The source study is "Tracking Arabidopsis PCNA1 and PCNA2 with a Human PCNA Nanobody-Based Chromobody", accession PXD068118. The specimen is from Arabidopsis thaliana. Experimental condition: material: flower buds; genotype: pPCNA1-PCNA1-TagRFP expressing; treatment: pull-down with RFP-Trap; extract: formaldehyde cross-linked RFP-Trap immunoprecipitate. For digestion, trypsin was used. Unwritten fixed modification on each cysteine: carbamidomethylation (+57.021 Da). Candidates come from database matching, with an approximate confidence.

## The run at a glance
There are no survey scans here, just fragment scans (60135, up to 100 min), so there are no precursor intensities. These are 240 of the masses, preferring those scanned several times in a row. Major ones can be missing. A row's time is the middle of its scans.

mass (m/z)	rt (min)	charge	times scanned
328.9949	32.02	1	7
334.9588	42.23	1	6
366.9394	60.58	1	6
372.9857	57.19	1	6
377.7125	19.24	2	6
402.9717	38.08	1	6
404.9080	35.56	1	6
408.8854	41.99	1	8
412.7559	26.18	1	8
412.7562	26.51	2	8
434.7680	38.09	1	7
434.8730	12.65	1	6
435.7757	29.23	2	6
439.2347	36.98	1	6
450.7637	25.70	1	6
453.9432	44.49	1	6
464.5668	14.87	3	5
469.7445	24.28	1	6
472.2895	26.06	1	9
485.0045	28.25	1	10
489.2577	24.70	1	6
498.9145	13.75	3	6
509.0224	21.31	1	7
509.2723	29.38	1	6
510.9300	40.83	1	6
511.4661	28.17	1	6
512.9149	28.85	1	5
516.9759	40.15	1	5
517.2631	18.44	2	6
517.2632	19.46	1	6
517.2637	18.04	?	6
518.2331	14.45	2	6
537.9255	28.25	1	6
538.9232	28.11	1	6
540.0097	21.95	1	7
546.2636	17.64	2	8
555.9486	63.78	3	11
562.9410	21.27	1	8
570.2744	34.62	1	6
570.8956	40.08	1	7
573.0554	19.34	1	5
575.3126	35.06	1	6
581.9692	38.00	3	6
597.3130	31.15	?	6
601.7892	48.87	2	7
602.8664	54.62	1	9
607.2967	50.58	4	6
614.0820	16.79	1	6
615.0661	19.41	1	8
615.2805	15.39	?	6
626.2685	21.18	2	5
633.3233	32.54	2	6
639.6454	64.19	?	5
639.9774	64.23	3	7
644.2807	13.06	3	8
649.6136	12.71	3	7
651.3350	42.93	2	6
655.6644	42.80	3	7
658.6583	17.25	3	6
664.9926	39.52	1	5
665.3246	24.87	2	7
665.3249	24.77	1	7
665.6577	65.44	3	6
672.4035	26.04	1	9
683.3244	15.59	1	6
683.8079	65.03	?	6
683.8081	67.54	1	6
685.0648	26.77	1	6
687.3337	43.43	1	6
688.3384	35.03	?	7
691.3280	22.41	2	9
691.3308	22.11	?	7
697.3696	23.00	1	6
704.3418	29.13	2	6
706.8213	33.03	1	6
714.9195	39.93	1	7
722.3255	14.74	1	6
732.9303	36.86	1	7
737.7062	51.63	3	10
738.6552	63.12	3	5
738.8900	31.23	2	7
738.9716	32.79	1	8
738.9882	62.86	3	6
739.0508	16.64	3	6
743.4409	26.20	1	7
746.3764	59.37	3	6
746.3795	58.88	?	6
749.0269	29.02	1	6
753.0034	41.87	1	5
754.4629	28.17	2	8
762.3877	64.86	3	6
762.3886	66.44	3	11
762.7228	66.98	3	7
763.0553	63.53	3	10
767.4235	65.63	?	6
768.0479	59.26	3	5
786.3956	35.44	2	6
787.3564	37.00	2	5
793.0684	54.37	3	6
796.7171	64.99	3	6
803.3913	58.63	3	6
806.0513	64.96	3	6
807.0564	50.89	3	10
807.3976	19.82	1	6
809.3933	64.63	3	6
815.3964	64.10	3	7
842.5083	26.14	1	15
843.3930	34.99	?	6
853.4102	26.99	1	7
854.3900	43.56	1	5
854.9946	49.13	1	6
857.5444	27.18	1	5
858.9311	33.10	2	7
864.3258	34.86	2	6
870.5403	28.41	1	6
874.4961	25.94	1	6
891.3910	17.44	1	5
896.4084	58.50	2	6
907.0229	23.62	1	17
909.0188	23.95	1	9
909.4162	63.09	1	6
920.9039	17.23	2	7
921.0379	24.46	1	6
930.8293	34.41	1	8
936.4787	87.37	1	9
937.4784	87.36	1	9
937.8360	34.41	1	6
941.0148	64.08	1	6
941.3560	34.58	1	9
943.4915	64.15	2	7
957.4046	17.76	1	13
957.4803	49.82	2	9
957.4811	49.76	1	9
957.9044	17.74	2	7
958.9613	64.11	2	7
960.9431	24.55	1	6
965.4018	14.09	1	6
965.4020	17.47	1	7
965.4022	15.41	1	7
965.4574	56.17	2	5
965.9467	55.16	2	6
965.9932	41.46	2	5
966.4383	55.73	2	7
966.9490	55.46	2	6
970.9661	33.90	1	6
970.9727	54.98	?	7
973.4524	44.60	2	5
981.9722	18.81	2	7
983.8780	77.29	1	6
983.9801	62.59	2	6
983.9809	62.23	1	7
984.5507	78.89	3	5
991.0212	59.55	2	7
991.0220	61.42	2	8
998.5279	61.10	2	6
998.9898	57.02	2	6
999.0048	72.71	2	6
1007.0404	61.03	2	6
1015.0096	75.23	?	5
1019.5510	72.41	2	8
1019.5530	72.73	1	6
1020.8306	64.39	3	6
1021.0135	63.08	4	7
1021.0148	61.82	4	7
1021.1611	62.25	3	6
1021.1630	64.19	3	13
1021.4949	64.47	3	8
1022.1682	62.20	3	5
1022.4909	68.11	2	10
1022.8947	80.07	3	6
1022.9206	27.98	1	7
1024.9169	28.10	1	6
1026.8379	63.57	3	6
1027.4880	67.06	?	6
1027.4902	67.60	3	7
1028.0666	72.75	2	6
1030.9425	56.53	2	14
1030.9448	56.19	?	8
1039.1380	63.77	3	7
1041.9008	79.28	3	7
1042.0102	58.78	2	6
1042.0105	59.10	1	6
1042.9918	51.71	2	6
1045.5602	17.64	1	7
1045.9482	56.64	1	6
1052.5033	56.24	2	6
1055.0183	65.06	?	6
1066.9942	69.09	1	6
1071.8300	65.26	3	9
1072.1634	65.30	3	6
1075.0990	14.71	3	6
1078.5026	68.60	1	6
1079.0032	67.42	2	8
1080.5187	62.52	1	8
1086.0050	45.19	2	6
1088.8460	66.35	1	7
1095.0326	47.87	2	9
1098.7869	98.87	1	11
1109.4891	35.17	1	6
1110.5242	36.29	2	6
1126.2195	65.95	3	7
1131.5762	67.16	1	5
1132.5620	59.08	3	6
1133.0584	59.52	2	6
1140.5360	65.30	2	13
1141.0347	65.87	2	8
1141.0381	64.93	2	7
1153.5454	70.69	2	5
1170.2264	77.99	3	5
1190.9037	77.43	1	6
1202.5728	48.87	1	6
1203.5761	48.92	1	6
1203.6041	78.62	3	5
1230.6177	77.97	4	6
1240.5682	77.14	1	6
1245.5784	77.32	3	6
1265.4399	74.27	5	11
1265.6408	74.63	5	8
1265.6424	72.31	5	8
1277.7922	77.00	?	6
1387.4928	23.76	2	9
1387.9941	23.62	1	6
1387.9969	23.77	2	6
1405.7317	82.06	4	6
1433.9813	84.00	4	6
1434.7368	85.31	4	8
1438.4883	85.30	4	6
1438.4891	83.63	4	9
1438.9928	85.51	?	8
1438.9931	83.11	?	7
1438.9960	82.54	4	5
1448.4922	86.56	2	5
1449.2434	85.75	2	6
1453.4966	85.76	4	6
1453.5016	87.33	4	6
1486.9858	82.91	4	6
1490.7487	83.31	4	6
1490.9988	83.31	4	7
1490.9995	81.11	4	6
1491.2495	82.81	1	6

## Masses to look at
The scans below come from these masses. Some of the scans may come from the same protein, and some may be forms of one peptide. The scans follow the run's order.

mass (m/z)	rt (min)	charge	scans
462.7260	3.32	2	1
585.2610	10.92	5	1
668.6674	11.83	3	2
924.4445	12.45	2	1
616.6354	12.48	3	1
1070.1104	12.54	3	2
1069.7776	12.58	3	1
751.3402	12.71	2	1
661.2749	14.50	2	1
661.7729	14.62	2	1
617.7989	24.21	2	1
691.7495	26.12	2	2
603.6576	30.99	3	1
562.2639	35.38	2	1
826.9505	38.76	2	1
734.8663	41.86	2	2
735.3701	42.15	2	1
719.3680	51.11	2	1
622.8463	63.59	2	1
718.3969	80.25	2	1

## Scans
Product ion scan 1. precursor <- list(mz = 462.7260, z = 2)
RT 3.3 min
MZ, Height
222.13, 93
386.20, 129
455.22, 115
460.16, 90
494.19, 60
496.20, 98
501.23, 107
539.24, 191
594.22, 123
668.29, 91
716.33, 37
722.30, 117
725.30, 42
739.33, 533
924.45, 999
Interpretation: GKAEDNYK
Confidence: secure
Fragment ions: 539.24 y4, 668.29 y5, 739.33 y6, 386.20 b4, 501.23 b5, 722.30 y6-NH3, 924.45 p

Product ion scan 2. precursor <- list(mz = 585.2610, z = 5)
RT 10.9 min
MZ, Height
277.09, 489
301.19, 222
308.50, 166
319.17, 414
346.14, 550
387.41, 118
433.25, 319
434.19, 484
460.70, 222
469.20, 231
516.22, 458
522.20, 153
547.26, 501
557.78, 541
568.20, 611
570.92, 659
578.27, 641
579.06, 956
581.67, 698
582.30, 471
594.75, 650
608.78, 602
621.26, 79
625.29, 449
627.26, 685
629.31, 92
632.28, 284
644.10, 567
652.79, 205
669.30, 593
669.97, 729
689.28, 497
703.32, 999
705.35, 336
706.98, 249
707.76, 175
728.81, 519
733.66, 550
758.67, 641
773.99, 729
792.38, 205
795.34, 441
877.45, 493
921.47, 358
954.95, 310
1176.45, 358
Interpretation: HETTYGQTGEATGHGHSGHGQSTQ(+0.98)RGSR
Confidence: outside chance
Other candidates: HETTYGQTGEATGHGHSGHGQSTQRGSR as its M+1 isotope, outside chance; HETTYGQ(+0.98)TGEATGHGHSGHGQSTQRGSR, outside chance; HETTYGQTGEATGHGHSGHGQ(+0.98)STQRGSR, outside chance
Fragment ions under the best match: 319.17 y3, 705.35 y6, 792.38 y7, 557.78 y10++, 469.20 b4, 632.28 b5, 689.28 b6, 581.67 p-H2O^5

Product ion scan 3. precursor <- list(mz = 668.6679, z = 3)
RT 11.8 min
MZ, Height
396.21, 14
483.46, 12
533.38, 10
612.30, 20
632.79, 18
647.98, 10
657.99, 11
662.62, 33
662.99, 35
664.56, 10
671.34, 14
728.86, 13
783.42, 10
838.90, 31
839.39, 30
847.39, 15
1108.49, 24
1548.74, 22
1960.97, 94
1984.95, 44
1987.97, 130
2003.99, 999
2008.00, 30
Interpretation: RLGRQGN(+0.98)LSSSGNQEGSQK
Confidence: uncertain
Other candidates: RLGRQ(+0.98)GNLSSSGNQEGSQK, outside chance
Fragment ions under the best match: 847.39 y8, 1108.49 y11, 839.39 y16++, 783.42 b7, 728.86 b14++, 662.99 p-NH3+++, 2003.99 p

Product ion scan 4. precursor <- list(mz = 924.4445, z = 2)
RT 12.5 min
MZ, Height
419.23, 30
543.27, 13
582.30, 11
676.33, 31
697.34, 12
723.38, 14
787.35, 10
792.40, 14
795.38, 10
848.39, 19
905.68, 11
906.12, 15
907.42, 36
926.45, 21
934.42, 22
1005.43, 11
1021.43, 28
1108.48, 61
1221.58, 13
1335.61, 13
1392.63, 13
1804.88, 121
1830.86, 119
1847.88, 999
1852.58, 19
Interpretation: LGRQ(+0.98)GNLSSSGNQEGSQK
Confidence: favoured
Fragment ions: 419.23 y4, 676.33 y6, 934.42 y9, 1108.48 y11, 1221.58 y12, 1335.61 y13, 1392.63 y14, 787.35 b16++, 723.38 b7-NH3, 1847.88 p

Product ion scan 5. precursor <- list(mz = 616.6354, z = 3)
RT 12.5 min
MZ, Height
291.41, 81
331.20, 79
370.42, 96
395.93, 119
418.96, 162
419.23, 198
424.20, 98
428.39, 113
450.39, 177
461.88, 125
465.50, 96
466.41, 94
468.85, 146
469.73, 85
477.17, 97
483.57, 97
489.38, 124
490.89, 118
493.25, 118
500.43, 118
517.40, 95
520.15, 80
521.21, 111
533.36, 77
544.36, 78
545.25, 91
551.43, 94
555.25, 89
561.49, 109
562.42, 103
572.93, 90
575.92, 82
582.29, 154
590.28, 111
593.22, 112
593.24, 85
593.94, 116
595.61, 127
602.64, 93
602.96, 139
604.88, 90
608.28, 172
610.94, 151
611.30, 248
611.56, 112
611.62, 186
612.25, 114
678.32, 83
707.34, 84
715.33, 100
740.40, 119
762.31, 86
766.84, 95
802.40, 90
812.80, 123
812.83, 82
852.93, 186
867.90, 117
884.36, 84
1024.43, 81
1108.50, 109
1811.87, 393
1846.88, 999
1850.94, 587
Interpretation: no peptide assigned

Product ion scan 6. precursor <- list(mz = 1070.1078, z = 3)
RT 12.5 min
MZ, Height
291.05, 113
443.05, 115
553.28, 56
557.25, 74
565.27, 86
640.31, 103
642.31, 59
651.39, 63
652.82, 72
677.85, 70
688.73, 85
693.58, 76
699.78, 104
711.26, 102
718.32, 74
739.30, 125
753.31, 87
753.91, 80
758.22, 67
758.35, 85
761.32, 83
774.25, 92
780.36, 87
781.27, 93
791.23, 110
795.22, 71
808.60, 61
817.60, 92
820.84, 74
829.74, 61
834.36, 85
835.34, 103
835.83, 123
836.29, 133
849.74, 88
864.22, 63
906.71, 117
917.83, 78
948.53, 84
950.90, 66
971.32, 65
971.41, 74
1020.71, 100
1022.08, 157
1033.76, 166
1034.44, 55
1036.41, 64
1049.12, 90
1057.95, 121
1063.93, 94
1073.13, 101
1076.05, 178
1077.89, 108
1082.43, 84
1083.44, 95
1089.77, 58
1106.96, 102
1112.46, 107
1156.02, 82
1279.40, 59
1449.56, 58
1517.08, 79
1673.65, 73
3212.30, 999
Interpretation: GGQGHGCVSGGQ(+0.98)PSGCGQPESNPCSQSYSQR
Confidence: uncertain
Other candidates: GGQGHGCVSGGQPSGCGQPESNPCSQSYSQR as its M+1 isotope, outside chance; GGQ(+0.98)GHGCVSGGQPSGCGQPESNPCSQSYSQR, outside chance
Fragment ions under the best match: 553.28 y4, 640.31 y5, 1112.46 y9, 834.36 y14++, 971.41 y17++, 753.31 b8, 1083.44 b12, 835.34 b18++, 761.32 y13-H2O++, 835.83 b18++ M+1

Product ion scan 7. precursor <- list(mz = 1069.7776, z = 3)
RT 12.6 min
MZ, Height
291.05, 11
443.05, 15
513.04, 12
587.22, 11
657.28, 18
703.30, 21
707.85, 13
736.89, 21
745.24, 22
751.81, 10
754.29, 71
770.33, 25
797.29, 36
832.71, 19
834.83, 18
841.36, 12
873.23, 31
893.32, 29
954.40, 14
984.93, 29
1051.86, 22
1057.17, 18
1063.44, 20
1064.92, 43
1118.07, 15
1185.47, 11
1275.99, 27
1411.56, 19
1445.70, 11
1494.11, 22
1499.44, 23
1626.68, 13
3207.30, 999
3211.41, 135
Interpretation: GGQGHGCVSGGQPSGCGQPESNPCSQSYSQR
Confidence: uncertain
Fragment ions: 657.28 y11++, 770.33 y13++, 1063.44 y19++, 834.83 b18++, 1275.99 b26-NH3++, 3207.30 p

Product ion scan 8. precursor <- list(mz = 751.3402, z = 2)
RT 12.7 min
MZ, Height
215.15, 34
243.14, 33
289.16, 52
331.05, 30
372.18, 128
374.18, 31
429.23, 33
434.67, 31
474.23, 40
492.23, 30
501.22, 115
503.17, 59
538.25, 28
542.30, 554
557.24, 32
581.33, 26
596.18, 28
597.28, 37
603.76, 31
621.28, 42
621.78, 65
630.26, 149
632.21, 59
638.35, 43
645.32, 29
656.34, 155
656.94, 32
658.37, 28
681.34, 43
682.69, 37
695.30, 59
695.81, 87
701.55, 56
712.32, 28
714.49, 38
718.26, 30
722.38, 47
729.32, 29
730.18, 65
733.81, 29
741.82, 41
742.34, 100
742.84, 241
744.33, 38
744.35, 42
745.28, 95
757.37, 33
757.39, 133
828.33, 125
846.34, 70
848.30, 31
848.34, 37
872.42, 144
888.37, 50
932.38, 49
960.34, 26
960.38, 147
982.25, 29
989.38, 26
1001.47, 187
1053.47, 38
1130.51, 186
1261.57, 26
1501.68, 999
Interpretation: LEEEEEITEHML
Confidence: uncertain
Fragment ions: 872.42 y7, 1001.47 y8, 1130.51 y9, 243.14 b2, 372.18 b3, 501.22 b4, 630.26 b5, 492.23 y8-H2O++, 621.28 y10-H2O++, 742.34 p-H2O++, 742.84 p-NH3++, 1501.68 p

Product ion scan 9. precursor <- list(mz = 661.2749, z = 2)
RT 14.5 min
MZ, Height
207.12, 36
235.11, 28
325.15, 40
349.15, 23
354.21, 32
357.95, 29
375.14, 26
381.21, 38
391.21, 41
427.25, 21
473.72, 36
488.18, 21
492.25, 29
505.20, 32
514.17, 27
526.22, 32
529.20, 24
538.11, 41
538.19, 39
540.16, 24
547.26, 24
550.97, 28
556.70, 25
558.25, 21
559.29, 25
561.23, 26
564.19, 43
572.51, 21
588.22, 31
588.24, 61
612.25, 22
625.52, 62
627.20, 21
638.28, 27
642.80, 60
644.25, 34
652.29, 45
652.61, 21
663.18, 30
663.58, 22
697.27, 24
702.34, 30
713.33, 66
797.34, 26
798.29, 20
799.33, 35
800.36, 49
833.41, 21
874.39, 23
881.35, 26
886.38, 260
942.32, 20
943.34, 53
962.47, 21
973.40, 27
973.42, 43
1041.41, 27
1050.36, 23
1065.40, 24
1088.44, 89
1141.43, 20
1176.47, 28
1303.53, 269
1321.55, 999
Interpretation: FSNSSSSN(+0.98)EFSK
Confidence: uncertain
Fragment ions: 381.21 y3, 886.38 y8, 973.42 y9, 235.11 b2, 349.15 b3, 697.27 b7, 492.25 y4-H2O, 505.20 b5-H2O

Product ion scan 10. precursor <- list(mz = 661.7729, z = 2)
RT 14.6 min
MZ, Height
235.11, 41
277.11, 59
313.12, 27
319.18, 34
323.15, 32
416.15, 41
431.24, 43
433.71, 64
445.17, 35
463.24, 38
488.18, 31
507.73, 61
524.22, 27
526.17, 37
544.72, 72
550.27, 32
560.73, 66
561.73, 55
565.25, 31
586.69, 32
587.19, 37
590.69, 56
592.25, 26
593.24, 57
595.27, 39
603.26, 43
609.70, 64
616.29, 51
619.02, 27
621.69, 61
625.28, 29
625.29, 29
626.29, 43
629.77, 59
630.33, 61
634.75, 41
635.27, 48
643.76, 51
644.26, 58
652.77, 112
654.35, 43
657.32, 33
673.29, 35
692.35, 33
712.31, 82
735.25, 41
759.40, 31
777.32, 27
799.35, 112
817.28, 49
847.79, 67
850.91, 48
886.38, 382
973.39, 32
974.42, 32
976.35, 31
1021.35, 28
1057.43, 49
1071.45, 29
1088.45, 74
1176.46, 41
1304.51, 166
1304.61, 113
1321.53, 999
Interpretation: FSN(+0.98)SSSSN(+0.98)EFSK
Confidence: uncertain
Fragment ions: 625.28 y5, 712.31 y6, 799.35 y7, 886.38 y8, 1088.45 y10, 544.72 y10++, 235.11 b2, 652.77 p-H2O++

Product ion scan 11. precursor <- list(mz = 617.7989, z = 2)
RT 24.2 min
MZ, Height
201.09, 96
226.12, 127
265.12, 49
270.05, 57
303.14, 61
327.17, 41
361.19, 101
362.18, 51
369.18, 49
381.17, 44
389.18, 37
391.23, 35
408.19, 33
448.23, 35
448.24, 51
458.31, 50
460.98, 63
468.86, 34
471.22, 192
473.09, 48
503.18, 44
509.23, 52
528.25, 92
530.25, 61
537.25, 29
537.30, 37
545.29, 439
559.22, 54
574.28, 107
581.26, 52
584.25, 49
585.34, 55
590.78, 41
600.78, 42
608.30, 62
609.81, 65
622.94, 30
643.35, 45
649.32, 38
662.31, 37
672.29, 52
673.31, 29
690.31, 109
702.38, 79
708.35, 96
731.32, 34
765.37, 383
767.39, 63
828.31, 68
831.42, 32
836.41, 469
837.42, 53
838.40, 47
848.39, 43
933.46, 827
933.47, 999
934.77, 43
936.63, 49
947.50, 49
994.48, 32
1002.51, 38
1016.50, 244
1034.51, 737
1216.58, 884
Interpretation: AETPAGYPCIR
Confidence: secure
Fragment ions: 545.29 y4, 708.35 y5, 765.37 y6, 836.41 y7, 933.46 y8, 1034.51 y9, 690.31 b7, 1016.50 y9-H2O, 381.17 b4-H2O, 509.23 b6-H2O, 662.31 a7, 389.18 internal-PAGY

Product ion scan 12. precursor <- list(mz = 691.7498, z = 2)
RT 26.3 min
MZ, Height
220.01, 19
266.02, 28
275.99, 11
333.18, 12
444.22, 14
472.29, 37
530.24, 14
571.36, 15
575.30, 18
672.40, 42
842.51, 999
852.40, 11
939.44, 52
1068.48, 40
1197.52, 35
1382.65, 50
Interpretation: none found
Several fragments fit a peptide of similar m/z: ALEESNYELEGK/2 at m/z 691.33, with 333.18 y3, 530.24 b5, 575.30 y5, 939.44 y8, 1068.48 y9, 1197.52 y10

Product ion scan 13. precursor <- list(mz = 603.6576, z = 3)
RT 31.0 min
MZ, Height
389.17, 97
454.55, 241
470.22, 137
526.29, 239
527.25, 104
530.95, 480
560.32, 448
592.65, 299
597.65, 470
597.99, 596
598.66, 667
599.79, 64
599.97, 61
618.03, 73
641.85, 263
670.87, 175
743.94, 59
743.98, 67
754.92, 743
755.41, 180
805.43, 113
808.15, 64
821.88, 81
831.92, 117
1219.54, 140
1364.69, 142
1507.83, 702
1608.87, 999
Interpretation: AETPAGYPCIRPIHVK
Confidence: probable
Fragment ions: 560.32 y9++, 641.85 y10++, 1507.83 y13, 1608.87 y14, 470.22 b5, 527.25 b6, 831.92 b15++, 599.79 b11-H2O++, 597.65 p-H2O+++, 597.99 p-NH3+++

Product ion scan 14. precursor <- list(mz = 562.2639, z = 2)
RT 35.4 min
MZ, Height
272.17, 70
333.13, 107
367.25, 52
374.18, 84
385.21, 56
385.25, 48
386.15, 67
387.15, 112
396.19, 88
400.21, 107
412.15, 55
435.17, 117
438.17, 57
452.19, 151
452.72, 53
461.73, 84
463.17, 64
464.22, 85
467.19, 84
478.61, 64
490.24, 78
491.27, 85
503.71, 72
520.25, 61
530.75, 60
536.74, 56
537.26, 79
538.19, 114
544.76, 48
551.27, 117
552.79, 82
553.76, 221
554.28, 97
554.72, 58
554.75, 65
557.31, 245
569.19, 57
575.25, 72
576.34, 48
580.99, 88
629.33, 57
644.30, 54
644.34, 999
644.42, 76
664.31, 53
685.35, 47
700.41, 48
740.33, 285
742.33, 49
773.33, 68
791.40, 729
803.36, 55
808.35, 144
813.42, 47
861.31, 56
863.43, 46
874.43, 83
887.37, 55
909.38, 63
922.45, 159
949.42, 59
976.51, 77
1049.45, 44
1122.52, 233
Interpretation: SNMFSGDIPR
Confidence: secure
Fragment ions: 272.17 y2, 385.25 y3, 557.31 y5, 644.34 y6, 791.40 y7, 922.45 y8, 461.73 y8++, 333.13 b3, 949.42 b9, 367.25 y3-H2O, 452.72 y8-H2O++, 463.17 b4-NH3

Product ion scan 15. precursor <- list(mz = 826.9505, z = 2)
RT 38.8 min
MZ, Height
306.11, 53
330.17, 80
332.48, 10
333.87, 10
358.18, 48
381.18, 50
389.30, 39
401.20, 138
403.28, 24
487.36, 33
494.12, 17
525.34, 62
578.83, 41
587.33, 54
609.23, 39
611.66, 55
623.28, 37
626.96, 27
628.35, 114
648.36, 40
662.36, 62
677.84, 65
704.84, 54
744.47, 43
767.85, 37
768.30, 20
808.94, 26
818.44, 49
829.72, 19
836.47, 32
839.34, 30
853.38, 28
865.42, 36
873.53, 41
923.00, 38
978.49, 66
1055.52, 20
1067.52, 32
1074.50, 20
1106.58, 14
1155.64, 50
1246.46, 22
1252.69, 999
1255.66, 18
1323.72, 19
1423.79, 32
Interpretation: (+42.01)-STVAPPADQAADVLKK
Confidence: probable
Fragment ions: 487.36 y4, 744.47 y7, 1155.64 y11, 1252.69 y12, 1323.72 y13, 662.36 y13++, 330.17 b3, 401.20 b4, 818.44 p-NH3++

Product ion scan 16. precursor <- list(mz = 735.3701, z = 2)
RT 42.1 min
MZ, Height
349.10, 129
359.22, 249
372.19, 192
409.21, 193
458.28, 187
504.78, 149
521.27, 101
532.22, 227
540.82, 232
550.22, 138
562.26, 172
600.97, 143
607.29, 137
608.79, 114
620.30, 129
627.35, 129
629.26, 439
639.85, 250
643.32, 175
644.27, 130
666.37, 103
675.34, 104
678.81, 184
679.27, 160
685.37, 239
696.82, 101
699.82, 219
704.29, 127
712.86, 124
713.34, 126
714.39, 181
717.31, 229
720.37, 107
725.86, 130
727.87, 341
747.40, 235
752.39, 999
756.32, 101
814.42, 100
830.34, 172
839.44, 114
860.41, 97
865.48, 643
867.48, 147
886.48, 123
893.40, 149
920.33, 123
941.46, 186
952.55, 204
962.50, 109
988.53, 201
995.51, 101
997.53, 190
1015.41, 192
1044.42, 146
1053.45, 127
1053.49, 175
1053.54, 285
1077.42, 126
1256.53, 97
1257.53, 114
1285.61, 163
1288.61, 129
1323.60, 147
Interpretation: IAACGMISQYNLK as its M+1 isotope
Confidence: favoured
Fragment ions: 752.39 y6, 865.48 y7, 1053.54 y9, 607.29 y10++, 725.86 p-H2O++

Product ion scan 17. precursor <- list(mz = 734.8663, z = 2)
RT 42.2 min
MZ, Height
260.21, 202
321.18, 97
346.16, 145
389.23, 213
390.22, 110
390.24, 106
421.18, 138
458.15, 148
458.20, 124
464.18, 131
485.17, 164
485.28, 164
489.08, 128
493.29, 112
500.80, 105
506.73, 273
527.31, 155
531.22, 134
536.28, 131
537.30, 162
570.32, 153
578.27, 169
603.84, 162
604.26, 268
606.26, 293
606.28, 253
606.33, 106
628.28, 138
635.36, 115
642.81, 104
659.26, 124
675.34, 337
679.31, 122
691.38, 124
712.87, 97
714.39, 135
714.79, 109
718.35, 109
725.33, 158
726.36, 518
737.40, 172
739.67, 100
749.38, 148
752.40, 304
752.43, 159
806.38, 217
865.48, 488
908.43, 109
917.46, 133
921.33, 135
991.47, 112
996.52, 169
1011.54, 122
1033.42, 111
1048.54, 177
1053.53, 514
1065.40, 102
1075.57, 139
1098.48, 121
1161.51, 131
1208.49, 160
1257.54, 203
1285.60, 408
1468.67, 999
Interpretation: IAACGMISQYNLK
Confidence: probable
Fragment ions: 752.40 y6, 865.48 y7, 996.52 y8, 642.81 y11++, 604.26 b6, 726.36 p-NH3++

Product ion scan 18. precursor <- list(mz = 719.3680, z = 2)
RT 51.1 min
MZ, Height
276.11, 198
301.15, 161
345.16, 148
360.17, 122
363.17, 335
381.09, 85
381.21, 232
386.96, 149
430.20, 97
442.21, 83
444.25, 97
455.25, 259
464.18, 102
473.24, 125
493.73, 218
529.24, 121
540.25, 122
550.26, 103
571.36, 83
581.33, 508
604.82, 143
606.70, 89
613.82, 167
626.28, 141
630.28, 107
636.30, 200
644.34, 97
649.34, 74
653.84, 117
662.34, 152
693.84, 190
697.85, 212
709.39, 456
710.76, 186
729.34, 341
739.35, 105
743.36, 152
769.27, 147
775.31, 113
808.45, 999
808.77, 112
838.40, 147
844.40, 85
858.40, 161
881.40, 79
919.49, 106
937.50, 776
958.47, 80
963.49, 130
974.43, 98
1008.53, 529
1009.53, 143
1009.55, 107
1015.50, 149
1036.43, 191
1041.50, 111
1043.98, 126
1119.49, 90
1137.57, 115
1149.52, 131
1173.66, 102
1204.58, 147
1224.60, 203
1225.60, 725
Interpretation: NVSEAEVQSLFSK
Confidence: secure
Fragment ions: 381.21 y3, 581.33 y5, 709.39 y6, 808.45 y7, 937.50 y8, 1008.53 y9, 1137.57 y10, 1224.60 y11, 662.34 y12++, 301.15 b3, 430.20 b4, 630.28 b6, 729.34 b7, 1204.58 b11, 919.49 y8-H2O

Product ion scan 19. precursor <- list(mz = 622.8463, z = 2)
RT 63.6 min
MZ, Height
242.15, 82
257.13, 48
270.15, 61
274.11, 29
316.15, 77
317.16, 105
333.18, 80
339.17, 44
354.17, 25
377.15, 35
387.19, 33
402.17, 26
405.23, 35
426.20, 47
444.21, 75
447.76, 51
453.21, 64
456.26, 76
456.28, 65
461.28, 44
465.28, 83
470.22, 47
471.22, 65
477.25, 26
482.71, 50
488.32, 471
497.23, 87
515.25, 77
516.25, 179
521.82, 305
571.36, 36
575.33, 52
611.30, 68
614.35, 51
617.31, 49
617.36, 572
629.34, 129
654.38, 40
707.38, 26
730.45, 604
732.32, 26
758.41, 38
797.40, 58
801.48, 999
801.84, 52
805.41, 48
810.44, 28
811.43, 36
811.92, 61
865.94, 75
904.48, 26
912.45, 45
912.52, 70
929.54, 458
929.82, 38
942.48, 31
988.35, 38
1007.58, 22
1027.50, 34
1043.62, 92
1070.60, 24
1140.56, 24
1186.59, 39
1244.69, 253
Interpretation: SDIQALESIIR
Confidence: secure
Fragment ions: 488.32 y4, 617.36 y5, 730.45 y6, 801.48 y7, 929.54 y8, 465.28 y8++, 521.82 y9++, 316.15 b3, 444.21 b4, 515.25 b5, 912.52 y8-NH3, 456.26 y8-H2O++, 426.20 b4-H2O, 497.23 b5-H2O, 611.30 b6-NH3

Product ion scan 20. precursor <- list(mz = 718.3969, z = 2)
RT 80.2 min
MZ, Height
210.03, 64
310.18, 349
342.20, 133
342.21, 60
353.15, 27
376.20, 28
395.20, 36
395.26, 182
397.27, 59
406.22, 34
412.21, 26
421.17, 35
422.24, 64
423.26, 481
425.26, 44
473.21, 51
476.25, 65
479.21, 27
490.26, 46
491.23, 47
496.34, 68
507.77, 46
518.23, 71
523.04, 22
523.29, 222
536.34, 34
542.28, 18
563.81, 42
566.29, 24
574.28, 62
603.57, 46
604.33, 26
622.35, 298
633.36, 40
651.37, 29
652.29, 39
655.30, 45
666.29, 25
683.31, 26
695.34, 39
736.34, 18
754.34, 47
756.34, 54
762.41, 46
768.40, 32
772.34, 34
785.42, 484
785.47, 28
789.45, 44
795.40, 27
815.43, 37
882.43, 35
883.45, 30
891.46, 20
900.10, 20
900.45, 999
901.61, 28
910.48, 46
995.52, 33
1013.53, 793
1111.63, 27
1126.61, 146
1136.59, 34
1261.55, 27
Interpretation: (-17.03)-QVVLLDYVTGFAK
Confidence: secure
Fragment ions: 422.24 y4, 523.29 y5, 622.35 y6, 785.42 y7, 900.45 y8, 1013.53 y9, 1126.61 y10, 563.81 y10++, 310.18 b3, 423.26 b4, 536.34 b5, 651.37 b6, 768.40 y7-NH3, 882.43 y8-H2O, 995.52 y9-H2O, 633.36 b6-H2O, 395.26 a4, 342.20 internal-LLD

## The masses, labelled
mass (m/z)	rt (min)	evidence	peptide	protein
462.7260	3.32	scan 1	GKAEDNYK	-
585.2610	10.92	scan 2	HETTYGQTGEATGHGHSGHGQSTQ(+0.98)RGSR (only a guess)	FLG2 of Homo sapiens, a contaminant, if the peptide is right
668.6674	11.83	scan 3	RLGRQGN(+0.98)LSSSGNQEGSQK (site uncertain)	FLG2 of Homo sapiens, a contaminant
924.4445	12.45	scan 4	LGRQ(+0.98)GNLSSSGNQEGSQK (uncertain)	FLG2 of Homo sapiens, a contaminant, if the peptide is right
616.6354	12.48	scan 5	unknown	-
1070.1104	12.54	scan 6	GGQGHGCVSGGQ(+0.98)PSGCGQPESNPCSQSYSQR (uncertain)	FLG2 of Homo sapiens, a contaminant, if the peptide is right
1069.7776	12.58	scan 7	GGQGHGCVSGGQPSGCGQPESNPCSQSYSQR (uncertain)	FLG2 of Homo sapiens, a contaminant, if the peptide is right
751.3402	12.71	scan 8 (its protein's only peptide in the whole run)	LEEEEEITEHML (uncertain)	CALS7, if the peptide is right (rests on one peptide)
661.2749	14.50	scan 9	FSNSSSSN(+0.98)EFSK (uncertain)	FLG2 of Homo sapiens, a contaminant, if the peptide is right
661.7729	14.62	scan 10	FSN(+0.98)SSSSN(+0.98)EFSK (uncertain)	FLG2 of Homo sapiens, a contaminant, if the peptide is right
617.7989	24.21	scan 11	AETPAGYPCIR	GLP1
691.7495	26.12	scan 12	unknown	-
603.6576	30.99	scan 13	AETPAGYPCIRPIHVK	GLP1
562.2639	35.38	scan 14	SNMFSGDIPR	hypothetical protein (A0A5S9XMG2)
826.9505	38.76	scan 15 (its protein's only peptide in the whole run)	(+42.01)-STVAPPADQAADVLKK	ECT4 (rests on one peptide)
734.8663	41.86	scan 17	IAACGMISQYNLK	Quinone oxidoreductase-like protein (Q9LFK5)
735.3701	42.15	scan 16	IAACGMISQYNLK as its M+1 isotope (uncertain)	Quinone oxidoreductase-like protein (Q9LFK5), if the peptide is right
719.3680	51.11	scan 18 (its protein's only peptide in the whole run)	NVSEAEVQSLFSK	BRN1 (rests on one peptide)
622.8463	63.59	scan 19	SDIQALESIIR	hypothetical protein (A0A5S9XMG2)
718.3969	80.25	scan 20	(-17.03)-QVVLLDYVTGFAK	Quinone oxidoreductase-like protein (Q9LFK5)

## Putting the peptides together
- Scans 11 and 13: 2 peptides of Germin-like protein subfamily 3 member 1 (GLP1, P94040). These scans cover residues 30-45 of its 208 residues.
- Scans 14 and 19: 2 peptides of hypothetical protein (At3g59510, A0A5S9XMG2). These scans cover residues 42-52 and 338-347 of its 419 residues.
- Scans 17 and 20: 2 peptides of Quinone oxidoreductase-like protein (At5g16960, Q9LFK5). These scans cover residues 8-20 and 252-264 of its 346 residues. Scan 16 may belong here too.